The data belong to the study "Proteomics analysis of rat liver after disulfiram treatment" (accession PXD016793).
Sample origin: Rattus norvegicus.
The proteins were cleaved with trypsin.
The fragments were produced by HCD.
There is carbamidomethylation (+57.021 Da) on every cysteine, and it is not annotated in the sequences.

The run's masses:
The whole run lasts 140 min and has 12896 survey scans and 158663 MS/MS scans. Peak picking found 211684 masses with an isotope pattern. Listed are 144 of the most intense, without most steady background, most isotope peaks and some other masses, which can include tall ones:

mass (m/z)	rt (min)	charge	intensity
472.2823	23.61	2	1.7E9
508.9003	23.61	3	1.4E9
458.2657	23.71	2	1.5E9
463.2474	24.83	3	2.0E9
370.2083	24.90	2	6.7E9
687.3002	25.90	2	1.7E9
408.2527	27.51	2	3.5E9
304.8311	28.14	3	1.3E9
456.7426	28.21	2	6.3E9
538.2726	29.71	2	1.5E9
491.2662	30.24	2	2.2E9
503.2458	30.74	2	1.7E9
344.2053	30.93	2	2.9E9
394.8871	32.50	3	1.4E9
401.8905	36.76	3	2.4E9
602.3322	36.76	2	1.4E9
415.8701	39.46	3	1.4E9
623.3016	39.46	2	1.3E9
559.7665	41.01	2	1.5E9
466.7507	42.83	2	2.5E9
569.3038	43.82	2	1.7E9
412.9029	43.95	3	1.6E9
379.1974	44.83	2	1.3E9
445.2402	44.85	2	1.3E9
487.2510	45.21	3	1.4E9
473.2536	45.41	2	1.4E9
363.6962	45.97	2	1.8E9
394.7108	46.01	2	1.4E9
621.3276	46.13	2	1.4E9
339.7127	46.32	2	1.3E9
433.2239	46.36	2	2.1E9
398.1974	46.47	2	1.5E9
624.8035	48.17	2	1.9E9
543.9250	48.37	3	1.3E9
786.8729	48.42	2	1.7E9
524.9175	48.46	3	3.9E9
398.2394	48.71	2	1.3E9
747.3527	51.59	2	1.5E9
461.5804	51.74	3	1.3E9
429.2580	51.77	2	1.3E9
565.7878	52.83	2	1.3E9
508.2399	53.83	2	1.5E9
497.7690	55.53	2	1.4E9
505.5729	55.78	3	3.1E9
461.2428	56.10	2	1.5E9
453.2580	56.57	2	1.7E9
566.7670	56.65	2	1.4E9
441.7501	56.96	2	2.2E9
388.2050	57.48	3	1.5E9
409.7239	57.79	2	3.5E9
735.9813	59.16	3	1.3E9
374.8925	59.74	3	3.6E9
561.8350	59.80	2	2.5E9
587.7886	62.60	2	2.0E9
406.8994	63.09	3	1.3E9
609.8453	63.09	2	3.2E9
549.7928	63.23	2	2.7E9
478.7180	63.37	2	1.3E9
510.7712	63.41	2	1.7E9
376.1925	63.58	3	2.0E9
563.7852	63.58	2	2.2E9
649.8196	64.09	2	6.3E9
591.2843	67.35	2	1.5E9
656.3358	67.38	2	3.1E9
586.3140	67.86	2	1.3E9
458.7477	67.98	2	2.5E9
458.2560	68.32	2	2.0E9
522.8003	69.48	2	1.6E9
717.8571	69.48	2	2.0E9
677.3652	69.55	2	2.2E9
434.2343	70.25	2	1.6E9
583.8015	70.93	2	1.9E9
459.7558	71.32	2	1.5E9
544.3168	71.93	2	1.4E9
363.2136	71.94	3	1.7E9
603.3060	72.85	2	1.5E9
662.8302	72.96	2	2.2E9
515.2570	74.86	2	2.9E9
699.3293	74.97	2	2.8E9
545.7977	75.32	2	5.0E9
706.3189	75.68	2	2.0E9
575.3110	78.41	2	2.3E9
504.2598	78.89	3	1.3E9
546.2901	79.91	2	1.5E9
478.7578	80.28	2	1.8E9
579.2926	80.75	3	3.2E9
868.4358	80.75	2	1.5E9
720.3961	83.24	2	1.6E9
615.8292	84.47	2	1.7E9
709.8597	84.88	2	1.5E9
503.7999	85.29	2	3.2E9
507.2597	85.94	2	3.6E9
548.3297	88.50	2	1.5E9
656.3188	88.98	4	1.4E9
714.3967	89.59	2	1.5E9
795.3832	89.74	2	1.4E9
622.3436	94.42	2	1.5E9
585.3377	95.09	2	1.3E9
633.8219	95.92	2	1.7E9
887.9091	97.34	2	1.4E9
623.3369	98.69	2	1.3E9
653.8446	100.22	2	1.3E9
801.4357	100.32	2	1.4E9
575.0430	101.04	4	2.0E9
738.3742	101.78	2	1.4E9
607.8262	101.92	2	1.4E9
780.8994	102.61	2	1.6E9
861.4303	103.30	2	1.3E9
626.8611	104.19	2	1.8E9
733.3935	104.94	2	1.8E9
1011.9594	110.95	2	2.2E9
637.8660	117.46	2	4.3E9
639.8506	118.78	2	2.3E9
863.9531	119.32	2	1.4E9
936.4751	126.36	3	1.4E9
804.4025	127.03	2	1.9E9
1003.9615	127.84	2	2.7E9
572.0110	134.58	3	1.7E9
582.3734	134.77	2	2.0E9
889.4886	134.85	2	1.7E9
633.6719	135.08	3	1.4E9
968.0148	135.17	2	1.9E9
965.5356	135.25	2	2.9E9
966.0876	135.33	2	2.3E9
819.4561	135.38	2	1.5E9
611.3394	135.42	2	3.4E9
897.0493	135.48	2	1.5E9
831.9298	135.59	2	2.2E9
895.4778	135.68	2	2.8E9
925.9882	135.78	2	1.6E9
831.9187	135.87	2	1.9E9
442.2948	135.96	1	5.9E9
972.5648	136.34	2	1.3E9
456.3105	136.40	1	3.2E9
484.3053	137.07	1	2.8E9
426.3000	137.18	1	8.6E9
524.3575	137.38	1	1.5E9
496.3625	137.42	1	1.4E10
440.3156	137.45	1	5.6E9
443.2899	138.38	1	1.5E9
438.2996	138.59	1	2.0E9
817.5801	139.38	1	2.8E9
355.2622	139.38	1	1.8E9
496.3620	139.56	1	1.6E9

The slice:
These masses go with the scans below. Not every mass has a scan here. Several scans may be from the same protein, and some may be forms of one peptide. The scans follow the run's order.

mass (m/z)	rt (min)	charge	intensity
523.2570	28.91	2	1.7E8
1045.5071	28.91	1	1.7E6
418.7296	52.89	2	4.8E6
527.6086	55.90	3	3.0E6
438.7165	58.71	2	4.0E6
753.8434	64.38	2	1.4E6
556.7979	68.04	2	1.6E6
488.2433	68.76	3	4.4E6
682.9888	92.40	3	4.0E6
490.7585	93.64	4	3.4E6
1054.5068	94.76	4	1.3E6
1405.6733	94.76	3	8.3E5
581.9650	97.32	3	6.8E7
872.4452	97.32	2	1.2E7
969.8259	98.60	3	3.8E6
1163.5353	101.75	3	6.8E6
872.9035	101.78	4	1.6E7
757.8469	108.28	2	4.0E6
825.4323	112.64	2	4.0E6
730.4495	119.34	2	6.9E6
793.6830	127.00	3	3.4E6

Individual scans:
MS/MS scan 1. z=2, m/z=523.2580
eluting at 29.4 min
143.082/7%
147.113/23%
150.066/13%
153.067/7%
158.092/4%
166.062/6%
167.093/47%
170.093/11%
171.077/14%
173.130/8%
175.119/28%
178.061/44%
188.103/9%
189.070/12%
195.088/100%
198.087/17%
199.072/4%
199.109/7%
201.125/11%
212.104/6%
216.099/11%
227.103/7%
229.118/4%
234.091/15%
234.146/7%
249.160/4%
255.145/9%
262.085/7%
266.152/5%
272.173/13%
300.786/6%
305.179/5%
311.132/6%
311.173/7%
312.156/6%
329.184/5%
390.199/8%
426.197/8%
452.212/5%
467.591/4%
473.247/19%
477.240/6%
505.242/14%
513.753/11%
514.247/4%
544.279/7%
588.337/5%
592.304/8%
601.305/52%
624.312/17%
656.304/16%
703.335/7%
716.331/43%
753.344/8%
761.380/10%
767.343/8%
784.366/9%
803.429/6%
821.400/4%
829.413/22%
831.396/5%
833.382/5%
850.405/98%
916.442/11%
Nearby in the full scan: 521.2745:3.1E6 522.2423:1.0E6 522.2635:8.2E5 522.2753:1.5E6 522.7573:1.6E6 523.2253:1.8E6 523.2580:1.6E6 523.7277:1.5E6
Shortlist: {"QSLDGASNPR picked at isotope +1": 0.99}
Explained peaks:
y1-NH3	158.092
y1	175.119
a2	188.103
b2-H2O	198.087
b2-NH3	199.072
b2	216.099
y2-NH3	255.145
y2	272.173
b3-H2O	311.173
b3-NH3	312.156
b3	329.184
b4-H2O	426.197
y4	473.247
p-H2O^2	513.753
p-NH3^2	514.247
y5	544.279
y6	601.305
y7	716.331
y8	829.413
y9	916.442

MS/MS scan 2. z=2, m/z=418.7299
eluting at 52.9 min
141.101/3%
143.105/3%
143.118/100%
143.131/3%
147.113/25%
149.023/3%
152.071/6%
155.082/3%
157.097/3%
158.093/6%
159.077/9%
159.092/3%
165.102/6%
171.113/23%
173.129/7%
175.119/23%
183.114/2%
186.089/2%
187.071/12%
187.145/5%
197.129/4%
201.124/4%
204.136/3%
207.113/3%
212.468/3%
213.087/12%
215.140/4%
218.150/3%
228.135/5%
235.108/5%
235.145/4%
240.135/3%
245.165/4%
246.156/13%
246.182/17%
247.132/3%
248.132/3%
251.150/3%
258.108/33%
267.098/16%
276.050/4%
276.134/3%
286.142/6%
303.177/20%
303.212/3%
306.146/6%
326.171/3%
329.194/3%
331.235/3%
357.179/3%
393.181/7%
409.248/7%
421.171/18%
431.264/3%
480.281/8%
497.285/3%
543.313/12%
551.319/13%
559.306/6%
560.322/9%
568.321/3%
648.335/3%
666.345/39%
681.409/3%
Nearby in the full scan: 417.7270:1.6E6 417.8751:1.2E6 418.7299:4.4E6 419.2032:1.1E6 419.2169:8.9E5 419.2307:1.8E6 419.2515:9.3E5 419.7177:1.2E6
Shortlist: {"GLDAAYVK": 0.99}
Explained peaks:
a2	143.118
y1	147.113
internal-DA-CO	159.077
b2	171.113
internal-DA	187.071
internal-AY-CO	207.113
internal-AY	235.108
y2	246.182
internal-DAA	258.108
b3	286.142
internal-AAY	306.146
b4	357.179
y3	409.248
internal-DAAY	421.171
y4	480.281
y5	551.319
y6-H2O	648.335
y6	666.345

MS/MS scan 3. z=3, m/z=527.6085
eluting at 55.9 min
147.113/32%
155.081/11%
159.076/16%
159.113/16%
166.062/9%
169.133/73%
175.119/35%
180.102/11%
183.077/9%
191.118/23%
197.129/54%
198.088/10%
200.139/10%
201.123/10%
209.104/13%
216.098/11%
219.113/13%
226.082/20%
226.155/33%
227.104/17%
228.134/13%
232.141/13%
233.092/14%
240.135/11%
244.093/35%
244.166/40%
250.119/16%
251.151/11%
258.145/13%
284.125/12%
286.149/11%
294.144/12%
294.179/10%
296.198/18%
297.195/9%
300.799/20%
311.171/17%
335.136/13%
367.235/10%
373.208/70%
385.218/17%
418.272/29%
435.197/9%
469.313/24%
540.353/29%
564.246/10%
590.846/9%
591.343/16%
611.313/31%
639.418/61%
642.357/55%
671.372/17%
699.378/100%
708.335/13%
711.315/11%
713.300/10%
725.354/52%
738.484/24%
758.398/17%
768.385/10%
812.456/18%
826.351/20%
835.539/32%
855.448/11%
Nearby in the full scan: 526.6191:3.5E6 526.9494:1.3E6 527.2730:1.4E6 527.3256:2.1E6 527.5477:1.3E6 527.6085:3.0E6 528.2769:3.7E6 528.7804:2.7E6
Shortlist: {"ERVPENPSNALPEK picked at isotope +1": 0.99}
Explained peaks:
y1	147.113
y2-H2O	258.145
b2	286.149
y3	373.208
b3	385.218
b5	611.313
y6	671.372
b6-NH3	708.335
b6	725.354
y7	758.398
y8	855.448

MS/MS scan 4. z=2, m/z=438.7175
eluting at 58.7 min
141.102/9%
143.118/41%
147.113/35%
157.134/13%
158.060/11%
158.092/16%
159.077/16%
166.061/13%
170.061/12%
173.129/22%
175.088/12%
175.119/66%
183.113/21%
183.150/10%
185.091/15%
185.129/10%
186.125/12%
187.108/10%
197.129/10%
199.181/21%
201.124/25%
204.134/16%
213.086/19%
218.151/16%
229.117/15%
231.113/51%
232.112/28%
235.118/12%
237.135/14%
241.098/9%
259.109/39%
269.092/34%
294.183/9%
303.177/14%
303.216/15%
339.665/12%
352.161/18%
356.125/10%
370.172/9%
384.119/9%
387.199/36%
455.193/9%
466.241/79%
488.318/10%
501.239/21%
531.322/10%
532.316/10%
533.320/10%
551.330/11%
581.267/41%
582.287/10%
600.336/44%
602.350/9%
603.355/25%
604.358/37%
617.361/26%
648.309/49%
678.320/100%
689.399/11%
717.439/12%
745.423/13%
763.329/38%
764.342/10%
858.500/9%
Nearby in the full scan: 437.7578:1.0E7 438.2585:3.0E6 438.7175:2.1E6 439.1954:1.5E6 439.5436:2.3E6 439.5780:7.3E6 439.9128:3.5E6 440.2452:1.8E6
Shortlist: {"LDFNPDR": 0.85}
Explained peaks:
y1-NH3	158.092
y1	175.119
a2	201.124
b2	229.117
y3-NH3	370.172
y3	387.199
y4	501.239
y5	648.309
y6	763.329

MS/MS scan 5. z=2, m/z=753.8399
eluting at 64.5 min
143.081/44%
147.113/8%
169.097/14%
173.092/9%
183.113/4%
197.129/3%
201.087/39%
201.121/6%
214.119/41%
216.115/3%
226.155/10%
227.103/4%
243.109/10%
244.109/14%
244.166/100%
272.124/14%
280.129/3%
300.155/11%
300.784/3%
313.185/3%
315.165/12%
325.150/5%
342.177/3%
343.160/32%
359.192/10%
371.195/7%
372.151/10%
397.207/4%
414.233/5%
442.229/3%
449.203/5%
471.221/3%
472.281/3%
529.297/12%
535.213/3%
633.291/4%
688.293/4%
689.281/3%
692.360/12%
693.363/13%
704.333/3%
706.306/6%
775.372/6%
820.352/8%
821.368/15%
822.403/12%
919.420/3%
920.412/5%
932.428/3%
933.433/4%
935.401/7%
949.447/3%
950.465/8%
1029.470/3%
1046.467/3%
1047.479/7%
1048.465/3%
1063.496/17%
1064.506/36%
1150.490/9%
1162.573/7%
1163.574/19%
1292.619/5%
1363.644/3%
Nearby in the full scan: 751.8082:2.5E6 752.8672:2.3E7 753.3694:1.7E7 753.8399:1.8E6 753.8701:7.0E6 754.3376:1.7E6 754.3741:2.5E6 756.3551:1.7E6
Shortlist: {"GWLSQCAASGENAR": 0.90}
Explained peaks:
a2	216.115
b2	244.109
y6	633.291
y7	704.333
y8	775.372
y9	935.401
y11	1150.490
Looks chimeric with: AAAEVNQEYGLDPK [z=2] - b2 143.081, y1 147.113, b3 214.119, y2 244.166, b4 343.160, y3 359.192, b5 442.229, y4 472.281, y5 529.297, y6 692.360, y10 1162.573

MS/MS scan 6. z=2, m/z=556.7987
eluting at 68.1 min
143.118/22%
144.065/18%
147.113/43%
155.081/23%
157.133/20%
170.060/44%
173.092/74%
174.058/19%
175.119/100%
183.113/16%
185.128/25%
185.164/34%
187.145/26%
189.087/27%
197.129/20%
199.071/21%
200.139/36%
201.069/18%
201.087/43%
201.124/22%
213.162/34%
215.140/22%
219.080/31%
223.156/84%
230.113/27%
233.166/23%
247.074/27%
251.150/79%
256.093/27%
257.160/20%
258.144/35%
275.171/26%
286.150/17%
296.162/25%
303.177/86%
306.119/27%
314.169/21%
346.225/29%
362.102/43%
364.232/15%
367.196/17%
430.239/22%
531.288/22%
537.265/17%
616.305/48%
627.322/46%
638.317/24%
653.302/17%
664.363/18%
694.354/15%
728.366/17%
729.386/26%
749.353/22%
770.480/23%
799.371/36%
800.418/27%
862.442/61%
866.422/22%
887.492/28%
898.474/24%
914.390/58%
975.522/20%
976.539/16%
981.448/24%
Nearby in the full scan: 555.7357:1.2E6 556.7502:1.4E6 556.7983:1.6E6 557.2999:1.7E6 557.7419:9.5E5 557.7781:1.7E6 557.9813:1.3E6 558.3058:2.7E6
Shortlist: {"HLLMSIDQR": 0.99}
Explained peaks:
y1	175.119
a2	223.156
b2	251.150
y2-NH3	286.150
y2	303.177
b3-H2O	346.225
b3	364.232
y4	531.288
y6	749.353
y7	862.442
y8	975.522
Looks chimeric with: MDDLTFDQK [z=2] - y1 147.113, b2 247.074, y2 275.171, b3 362.102, y4 537.265, y5 638.317, y7 866.422, y8 981.448

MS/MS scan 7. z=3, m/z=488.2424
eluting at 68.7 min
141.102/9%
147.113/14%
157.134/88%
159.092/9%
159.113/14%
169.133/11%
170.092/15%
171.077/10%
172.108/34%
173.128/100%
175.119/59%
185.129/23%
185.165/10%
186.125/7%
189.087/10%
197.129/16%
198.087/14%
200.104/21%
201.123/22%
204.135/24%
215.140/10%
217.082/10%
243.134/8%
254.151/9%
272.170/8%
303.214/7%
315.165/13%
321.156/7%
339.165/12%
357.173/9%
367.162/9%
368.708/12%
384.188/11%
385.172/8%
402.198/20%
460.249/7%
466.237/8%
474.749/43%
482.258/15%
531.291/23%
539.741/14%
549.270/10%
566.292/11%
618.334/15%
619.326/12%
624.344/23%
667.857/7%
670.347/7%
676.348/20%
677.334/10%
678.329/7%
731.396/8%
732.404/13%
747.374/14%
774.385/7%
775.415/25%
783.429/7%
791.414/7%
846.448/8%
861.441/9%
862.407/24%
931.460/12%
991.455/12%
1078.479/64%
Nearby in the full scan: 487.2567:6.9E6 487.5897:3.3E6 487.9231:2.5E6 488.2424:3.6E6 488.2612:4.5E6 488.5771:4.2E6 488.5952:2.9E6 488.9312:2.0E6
Shortlist: {"AISISEDEEWKR": 0.99}
Explained peaks:
a2	157.134
imm. W	159.092
y1	175.119
b2	185.129
b3-H2O	254.151
y2	303.214
y8^2	539.741
y4	618.334
y5	747.374
y6	862.407
y7	991.455
y8	1078.479

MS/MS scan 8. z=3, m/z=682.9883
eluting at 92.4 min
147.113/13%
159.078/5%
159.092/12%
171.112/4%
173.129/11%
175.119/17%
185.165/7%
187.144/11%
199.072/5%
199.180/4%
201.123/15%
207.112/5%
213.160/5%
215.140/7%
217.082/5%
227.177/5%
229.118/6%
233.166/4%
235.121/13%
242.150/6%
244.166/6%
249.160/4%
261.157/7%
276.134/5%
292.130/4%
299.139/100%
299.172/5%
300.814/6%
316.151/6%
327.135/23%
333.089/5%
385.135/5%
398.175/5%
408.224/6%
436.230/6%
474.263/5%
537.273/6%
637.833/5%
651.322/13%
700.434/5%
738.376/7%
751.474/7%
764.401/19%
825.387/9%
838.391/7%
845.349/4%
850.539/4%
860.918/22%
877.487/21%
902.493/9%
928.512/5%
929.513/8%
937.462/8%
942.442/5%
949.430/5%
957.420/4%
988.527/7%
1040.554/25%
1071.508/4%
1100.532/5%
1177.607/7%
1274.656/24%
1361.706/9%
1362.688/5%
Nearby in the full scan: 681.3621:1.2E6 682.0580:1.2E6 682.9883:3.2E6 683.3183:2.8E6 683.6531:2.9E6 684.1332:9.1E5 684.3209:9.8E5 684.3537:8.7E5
Shortlist: {"YYAGACSPHYILNTNFR": 0.99}
Explained peaks:
y1	175.119
internal-IL-CO	199.180
internal-IL	227.177
internal-YAG	292.130
a2	299.139
b2	327.135
b3	398.175
y3	436.230
y4	537.273
y10^2	637.833
y5	651.322
y6	764.401
y14^2	825.387
y15^2	860.918
y7	877.487
y16^2	942.442
y8	1040.554
y9	1177.607
y10	1274.656
y11	1361.706

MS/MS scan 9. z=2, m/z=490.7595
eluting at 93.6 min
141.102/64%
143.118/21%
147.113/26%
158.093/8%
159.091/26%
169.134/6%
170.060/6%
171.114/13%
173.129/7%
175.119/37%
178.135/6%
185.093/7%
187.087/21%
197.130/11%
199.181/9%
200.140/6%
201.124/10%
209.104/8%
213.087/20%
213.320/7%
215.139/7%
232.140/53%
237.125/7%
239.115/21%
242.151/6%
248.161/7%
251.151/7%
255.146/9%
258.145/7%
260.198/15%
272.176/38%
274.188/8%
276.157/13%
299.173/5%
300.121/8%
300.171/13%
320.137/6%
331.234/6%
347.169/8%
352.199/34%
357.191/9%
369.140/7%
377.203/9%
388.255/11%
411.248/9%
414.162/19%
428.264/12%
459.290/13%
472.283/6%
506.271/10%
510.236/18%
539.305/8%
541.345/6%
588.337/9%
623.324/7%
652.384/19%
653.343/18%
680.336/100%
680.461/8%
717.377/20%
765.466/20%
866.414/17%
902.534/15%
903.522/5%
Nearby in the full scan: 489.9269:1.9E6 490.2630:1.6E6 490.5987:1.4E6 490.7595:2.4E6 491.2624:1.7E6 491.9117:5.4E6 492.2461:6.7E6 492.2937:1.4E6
Shortlist: {"LWGLYDGR picked at isotope +1": 0.90}
Explained peaks:
y1-NH3	158.093
imm. W	159.091
y1	175.119
y2	232.140
a2	272.176
b2	300.171
y3	347.169
b3	357.191
y4	510.236
y6	680.336
y7	866.414

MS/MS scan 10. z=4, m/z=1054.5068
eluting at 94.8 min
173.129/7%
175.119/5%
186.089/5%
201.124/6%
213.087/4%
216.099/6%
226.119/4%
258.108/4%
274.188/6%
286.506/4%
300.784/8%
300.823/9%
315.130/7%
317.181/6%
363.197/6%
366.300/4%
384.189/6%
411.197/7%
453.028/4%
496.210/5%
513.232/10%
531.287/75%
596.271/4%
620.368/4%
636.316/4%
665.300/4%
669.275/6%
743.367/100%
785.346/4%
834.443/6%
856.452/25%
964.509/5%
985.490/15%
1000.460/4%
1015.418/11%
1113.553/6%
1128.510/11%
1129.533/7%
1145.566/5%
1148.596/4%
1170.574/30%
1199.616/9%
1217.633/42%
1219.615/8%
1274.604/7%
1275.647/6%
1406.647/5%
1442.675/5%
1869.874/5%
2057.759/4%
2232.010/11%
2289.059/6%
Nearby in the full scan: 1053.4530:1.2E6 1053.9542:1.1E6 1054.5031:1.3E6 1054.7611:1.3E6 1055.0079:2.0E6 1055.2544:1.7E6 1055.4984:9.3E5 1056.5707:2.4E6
Shortlist: {"TVAQVHPTPGTQPQGQEESCVPASQETSLGQEIPDPASTR": 0.90}
Explained peaks:
a2	173.129
y1	175.119
internal-QG	186.089
b2	201.124
internal-PD	213.087
internal-SQ	216.099
internal-QP	226.119
internal-QE	258.108
internal-GQE	315.130
y3	363.197
internal-PGTQ	384.189
internal-QPQG	411.197
internal-PASQE	513.232
y5	531.287
y7	743.367
b8	834.443
y8	856.452
y9	985.490
y10	1113.553
y11	1170.574
b12-H2O	1199.616
b12	1217.633
y27-NH3^2	1442.675
y18-NH3	1869.874
b21	2232.010

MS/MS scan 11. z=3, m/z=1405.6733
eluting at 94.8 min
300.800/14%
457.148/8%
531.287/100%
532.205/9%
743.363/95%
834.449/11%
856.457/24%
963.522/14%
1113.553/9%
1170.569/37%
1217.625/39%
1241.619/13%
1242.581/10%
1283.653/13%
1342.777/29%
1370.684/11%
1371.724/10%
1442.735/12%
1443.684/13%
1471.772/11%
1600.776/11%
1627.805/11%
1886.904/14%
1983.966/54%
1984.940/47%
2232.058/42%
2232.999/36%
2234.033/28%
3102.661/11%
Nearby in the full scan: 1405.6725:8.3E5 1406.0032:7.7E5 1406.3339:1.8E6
Same neutral mass as scan 10, in a different charge state and at about the same time. Recurring here: scan 10's b8, b12, b21, y5, y7, y8, y10 and y11.
Shortlist: {"TVAQVHPTPGTQPQGQEESCVPASQETSLGQEIPDPASTR": 0.90}
Explained peaks:
y5	531.287
y7	743.363
b8	834.449
y8	856.457
y10	1113.553
y11	1170.569
b12	1217.625
y12	1283.653
y13	1370.684
b14	1442.735
y15	1600.776
b16	1627.805
y18	1886.904
y19	1983.966
b21	2232.058

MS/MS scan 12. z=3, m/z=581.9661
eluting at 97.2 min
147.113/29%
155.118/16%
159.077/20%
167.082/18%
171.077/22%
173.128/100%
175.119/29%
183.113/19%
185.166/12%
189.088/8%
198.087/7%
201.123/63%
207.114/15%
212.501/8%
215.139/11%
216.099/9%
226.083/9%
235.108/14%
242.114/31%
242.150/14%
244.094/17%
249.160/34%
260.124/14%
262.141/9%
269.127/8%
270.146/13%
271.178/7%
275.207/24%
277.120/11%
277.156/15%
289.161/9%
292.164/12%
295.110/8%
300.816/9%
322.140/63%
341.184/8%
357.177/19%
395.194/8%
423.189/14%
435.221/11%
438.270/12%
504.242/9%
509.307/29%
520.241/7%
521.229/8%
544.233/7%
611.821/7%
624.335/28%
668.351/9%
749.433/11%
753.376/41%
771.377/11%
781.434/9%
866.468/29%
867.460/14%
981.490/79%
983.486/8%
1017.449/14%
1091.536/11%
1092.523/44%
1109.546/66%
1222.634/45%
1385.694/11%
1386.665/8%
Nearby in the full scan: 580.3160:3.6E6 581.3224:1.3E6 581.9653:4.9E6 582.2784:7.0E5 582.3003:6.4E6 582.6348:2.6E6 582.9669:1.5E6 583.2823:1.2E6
Shortlist: {"VTSAYLQDIEDAYKK": 0.99}
Explained peaks:
y1	147.113
internal-SA	159.077
internal-TS-H2O	171.077
a2	173.128
b2-H2O	183.113
internal-TS	189.088
b2	201.123
internal-AY-CO	207.114
internal-QD-CO	216.099
internal-AY	235.108
internal-TSA-H2O	242.114
internal-LQ	242.150
internal-QD	244.094
internal-YL-CO	249.160
internal-TSA	260.124
b3-H2O	270.146
y2	275.207
internal-YL	277.156
internal-YK	292.164
internal-SAY	322.140
b4-H2O	341.184
internal-LQD	357.177
internal-TSAY	423.189
internal-SAYL	435.221
y3	438.270
b5-H2O	504.242
y4	509.307
internal-YLQD	520.241
y10^2	611.821
y5	624.335
y6	753.376
y7	866.468
y8	981.490
y9-H2O	1091.536
y9-NH3	1092.523
y9	1109.546
y10	1222.634
y11	1385.694

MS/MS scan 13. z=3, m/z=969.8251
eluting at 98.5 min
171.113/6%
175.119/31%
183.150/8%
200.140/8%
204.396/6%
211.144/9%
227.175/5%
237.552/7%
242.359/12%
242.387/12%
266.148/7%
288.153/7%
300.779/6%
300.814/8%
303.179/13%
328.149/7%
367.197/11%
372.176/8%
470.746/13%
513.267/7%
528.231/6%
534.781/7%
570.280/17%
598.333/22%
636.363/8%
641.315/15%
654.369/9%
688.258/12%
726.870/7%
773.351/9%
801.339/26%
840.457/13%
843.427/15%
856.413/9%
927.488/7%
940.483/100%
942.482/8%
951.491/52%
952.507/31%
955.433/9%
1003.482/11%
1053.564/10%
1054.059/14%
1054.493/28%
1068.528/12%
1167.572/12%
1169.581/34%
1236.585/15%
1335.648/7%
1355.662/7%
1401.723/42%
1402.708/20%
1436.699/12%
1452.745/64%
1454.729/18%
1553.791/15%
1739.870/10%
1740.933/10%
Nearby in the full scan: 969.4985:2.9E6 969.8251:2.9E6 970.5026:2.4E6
Shortlist: {"LPTEEACPGVLSVTPSVTQPPGKEEQR picked at isotope +1": 0.98}
Explained peaks:
y1	175.119
a2	183.150
b2	211.144
internal-SVT	288.153
y2	303.179
internal-PTE	328.149
y8^2	470.746
internal-PSVTQ	513.267
internal-PTEEA	528.231
y9^2	534.781
b5	570.280
b6	641.315
internal-PTEEAC	688.258
y13^2	726.870
a7	773.351
b7	801.339
y7	843.427
y8	940.483
b9	955.433
y20^2	1053.564
y20^2 13C	1054.059
b10	1054.493
y9	1068.528
b11	1167.572
y10	1169.581
b12-H2O	1236.585
b13-H2O	1335.648
b14-H2O	1436.699
y13	1452.745
b14	1454.729
y14	1553.791
y16	1739.870

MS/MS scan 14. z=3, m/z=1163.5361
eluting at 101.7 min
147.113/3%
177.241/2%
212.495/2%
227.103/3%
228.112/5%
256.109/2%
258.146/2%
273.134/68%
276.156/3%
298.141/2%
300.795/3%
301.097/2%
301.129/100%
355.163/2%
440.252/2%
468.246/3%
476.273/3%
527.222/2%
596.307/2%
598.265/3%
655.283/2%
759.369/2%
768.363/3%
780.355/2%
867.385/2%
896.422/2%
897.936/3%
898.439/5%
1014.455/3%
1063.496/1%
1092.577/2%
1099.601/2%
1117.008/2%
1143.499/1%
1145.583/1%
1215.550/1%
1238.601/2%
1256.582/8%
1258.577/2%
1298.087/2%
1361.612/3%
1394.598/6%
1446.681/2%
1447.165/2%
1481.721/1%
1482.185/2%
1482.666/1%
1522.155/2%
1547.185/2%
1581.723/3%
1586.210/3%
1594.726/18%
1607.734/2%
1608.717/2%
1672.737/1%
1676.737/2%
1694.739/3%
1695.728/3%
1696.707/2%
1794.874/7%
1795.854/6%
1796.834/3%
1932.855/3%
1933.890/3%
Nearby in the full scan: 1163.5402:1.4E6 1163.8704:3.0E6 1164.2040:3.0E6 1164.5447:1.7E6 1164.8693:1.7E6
Shortlist: {"HYPEAGIQYSSSTTGDGRPLDIEFSGSCSLEK": 0.99}
Explained peaks:
y1	147.113
internal-PE	227.103
y2-H2O	258.146
a2	273.134
y2	276.156
internal-PEA	298.141
b2	301.129
internal-PEAG	355.163
internal-PEAGI	468.246
y4	476.273
b4	527.222
internal-PEAGIQ	596.307
b5	598.265
b6	655.283
b7	768.363
y7	780.355
y8	867.385
b8	896.422
y16^2	897.936
y16^2 13C	898.439
y9	1014.455
y30^3	1063.496
b21^2	1117.008
y10	1143.499
y23^2	1215.550
y11	1256.582
y14	1581.723
y30-NH3^2	1586.210
y30^2	1594.726
b16-H2O	1676.737
b16	1694.739
b16 13C	1695.728
y16	1794.874

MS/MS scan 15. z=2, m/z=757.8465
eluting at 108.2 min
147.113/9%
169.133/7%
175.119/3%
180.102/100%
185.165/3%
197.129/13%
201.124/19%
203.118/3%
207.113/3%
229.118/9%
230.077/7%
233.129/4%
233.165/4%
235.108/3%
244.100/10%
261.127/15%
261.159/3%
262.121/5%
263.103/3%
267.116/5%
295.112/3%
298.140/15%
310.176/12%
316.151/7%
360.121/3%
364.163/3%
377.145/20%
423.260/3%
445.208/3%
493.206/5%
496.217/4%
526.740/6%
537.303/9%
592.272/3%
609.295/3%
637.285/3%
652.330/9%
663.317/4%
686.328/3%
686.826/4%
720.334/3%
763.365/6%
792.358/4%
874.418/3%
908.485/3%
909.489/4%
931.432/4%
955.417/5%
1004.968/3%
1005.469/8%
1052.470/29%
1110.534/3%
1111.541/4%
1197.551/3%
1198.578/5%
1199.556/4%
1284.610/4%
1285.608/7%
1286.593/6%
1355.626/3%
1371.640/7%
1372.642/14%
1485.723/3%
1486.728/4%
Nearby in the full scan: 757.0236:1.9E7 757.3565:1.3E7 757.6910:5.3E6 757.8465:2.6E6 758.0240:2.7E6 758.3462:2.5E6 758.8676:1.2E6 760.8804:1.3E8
Shortlist: {"DLSFPYEAVEGCK": 0.99}
Explained peaks:
y1	147.113
a2	201.124
b2	229.118
b3-H2O	298.140
b3	316.151
y3	364.163
b4-H2O	445.208
y4	493.206
y9^2	526.740
y5	592.272
y6	663.317
y7	792.358
y8	955.417
y9	1052.470
y10	1199.556

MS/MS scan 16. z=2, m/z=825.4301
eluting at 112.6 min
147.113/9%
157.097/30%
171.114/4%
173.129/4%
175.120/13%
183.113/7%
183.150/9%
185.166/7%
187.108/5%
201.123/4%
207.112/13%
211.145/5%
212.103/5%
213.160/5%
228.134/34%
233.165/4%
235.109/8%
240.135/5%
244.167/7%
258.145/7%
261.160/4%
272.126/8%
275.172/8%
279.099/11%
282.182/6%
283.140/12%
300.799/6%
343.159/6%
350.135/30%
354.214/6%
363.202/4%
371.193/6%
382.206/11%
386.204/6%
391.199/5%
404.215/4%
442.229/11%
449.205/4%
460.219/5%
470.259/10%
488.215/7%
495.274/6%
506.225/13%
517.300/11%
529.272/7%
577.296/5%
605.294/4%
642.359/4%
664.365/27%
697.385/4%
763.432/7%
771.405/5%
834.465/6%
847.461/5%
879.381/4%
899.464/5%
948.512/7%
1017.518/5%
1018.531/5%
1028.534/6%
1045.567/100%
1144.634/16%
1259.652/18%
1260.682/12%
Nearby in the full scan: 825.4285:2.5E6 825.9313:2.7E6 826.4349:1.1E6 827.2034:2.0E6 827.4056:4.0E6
Shortlist: {"GVAYDVPNAVFLEQK": 0.99}
Explained peaks:
y1	147.113
b2	157.097
internal-VA	171.114
internal-AY-CO	207.112
internal-PN	212.103
b3	228.134
internal-FL-CO	233.165
internal-AY	235.109
y2-NH3	258.145
internal-FL	261.160
y2	275.172
internal-YD	279.099
internal-PNA	283.140
internal-AYD	350.135
a4	363.202
internal-LEQ	371.193
internal-VPNA	382.206
y3-H2O	386.204
b4	391.199
y3	404.215
internal-VAYD	449.205
b5-H2O	488.215
b5	506.225
y4	517.300
a6	577.296
b6	605.294
internal-PNAVFL	642.359
y5	664.365
y6	763.432
y7	834.465
y8	948.512
y9-NH3	1028.534
y9	1045.567
y10	1144.634
y11	1259.652

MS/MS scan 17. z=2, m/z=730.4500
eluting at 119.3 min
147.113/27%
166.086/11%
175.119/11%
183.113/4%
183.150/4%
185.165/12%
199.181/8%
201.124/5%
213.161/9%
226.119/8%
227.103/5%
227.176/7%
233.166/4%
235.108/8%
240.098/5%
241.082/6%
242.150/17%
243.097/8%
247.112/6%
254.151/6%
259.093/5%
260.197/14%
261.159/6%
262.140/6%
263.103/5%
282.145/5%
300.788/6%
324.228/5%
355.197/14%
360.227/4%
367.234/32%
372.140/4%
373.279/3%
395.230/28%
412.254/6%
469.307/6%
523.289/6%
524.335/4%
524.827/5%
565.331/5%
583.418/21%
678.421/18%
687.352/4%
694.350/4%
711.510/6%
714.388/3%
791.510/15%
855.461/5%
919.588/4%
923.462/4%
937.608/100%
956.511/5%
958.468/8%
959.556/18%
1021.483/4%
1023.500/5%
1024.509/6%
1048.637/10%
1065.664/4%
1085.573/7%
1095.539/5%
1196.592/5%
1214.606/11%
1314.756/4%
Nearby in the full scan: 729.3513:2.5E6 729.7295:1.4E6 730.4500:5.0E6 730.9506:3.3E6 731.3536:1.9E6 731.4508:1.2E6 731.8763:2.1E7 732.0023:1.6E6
Shortlist: {"(pyro)-QGLLQPEKPLLLK": 0.99}
Explained peaks:
y1	147.113
internal-LL-CO	199.181
internal-QP	226.119
internal-PE	227.103
internal-LL	227.176
internal-LQ	242.150
a3	254.151
y2	260.197
b3	282.145
internal-PLL	324.228
internal-PEK	355.197
a4	367.234
y3	373.279
b4	395.230
internal-GLLQ	412.254
y8^2	469.307
b5	523.289
y9-H2O^2	524.335
y9-NH3^2	524.827
internal-PEKPL	565.331
y5	583.418
internal-PEKPLL	678.421
y6	711.510
y8-H2O	919.588
y8	937.608
b9-H2O	956.511
y9-NH3	1048.637
y9	1065.664

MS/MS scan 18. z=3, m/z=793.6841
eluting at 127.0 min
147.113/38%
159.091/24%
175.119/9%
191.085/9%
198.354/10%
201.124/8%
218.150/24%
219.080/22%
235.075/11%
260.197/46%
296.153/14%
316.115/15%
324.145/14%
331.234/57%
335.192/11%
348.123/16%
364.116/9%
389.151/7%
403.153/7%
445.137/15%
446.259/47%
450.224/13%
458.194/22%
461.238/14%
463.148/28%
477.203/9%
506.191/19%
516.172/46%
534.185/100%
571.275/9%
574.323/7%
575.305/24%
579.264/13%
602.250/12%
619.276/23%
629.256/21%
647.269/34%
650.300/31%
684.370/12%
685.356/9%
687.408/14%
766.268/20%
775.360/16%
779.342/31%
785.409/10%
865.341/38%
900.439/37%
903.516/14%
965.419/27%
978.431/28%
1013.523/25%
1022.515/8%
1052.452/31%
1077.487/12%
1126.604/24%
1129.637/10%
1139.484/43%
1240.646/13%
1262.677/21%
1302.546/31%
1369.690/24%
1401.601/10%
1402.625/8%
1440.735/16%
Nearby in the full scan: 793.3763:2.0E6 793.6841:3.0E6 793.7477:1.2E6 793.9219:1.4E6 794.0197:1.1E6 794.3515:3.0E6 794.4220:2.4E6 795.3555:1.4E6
Shortlist: {"M(ox)SEICEVLVYSSWEAEDSTK": 0.99}
Explained peaks:
y1	147.113
imm. W	159.091
b2	235.075
internal-AED	316.115
y3	335.192
b3	364.116
internal-CEV	389.151
y4	450.224
b4	477.203
y5	579.264
y6	650.300
b6	766.268
y7	779.342
b7	865.341
y8	965.419
b8	978.431
y9	1052.452
b9	1077.487
y10	1139.484
y11	1302.546
y12	1401.601

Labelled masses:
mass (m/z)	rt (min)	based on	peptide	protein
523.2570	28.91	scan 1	QSLDGASNPR picked at isotope +1	Akap1
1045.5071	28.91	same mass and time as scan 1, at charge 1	QSLDGASNPR picked at isotope +1	Akap1
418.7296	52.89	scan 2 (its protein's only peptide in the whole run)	GLDAAYVK	Cd99l2 (rests on one peptide)
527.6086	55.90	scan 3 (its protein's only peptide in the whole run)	ERVPENPSNALPEK picked at isotope +1	Mrps15 (rests on one peptide)
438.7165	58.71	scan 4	LDFNPDR	Cyp51a1
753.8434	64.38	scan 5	GWLSQCAASGENAR	Akap1
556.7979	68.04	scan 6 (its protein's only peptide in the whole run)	HLLMSIDQR	Mrps15 (rests on one peptide)
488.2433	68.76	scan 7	AISISEDEEWKR	Cyp3a9
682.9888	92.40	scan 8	YYAGACSPHYILNTNFR	C8b
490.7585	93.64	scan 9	LWGLYDGR picked at isotope +1	Cyp3a9
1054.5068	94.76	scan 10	TVAQVHPTPGTQPQGQEESCVPASQETSLGQEIPDPASTR	Akap1
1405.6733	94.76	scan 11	TVAQVHPTPGTQPQGQEESCVPASQETSLGQEIPDPASTR	Akap1
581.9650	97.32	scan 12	VTSAYLQDIEDAYKK	Ndufa10
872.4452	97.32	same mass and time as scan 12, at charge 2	VTSAYLQDIEDAYKK	Ndufa10
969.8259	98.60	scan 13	LPTEEACPGVLSVTPSVTQPPGKEEQR picked at isotope +1	Akap1
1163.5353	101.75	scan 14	HYPEAGIQYSSSTTGDGRPLDIEFSGSCSLEK	Ndufa10
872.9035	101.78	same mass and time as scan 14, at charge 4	HYPEAGIQYSSSTTGDGRPLDIEFSGSCSLEK	Ndufa10
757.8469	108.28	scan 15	DLSFPYEAVEGCK	Akap1
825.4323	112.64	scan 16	GVAYDVPNAVFLEQK	Cyp51a1
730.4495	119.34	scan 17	(pyro)-QGLLQPEKPLLLK	Cyp3a9
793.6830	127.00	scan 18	M(ox)SEICEVLVYSSWEAEDSTK	Ndufa10

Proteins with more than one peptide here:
- Scans 1, 5, 10, 11, 13 and 15: 5 peptides of A-kinase anchor protein 1, mitochondrial (Akap1, O88884). These scans cover residues 53-79, 149-161, 173-186, 330-369 and 424-433 of its 854 residues.
- Scans 3 and 6: 2 peptides of Small ribosomal subunit protein uS15m (Mrps15, Q5XI37). These scans cover residues 155-163 and 240-253 of its 257 residues.
- Scans 4 and 16: 2 peptides of Lanosterol 14-alpha demethylase (Cyp51a1, Q64654). These scans cover residues 142-156 and 419-425 of its 503 residues.
- Scans 7, 9 and 17: 3 peptides of Cytochrome P450 3A9 (Cyp3a9, P51538). These scans cover residues 71-78, 117-128 and 480-492 of its 503 residues.
- Scans 12, 14 and 18: 3 peptides of NADH dehydrogenase [ubiquinone] 1 alpha subcomplex subunit 10, mitochondrial (Ndufa10, Q561S0). These scans cover residues 85-116, 229-243 and 249-268 of its 355 residues.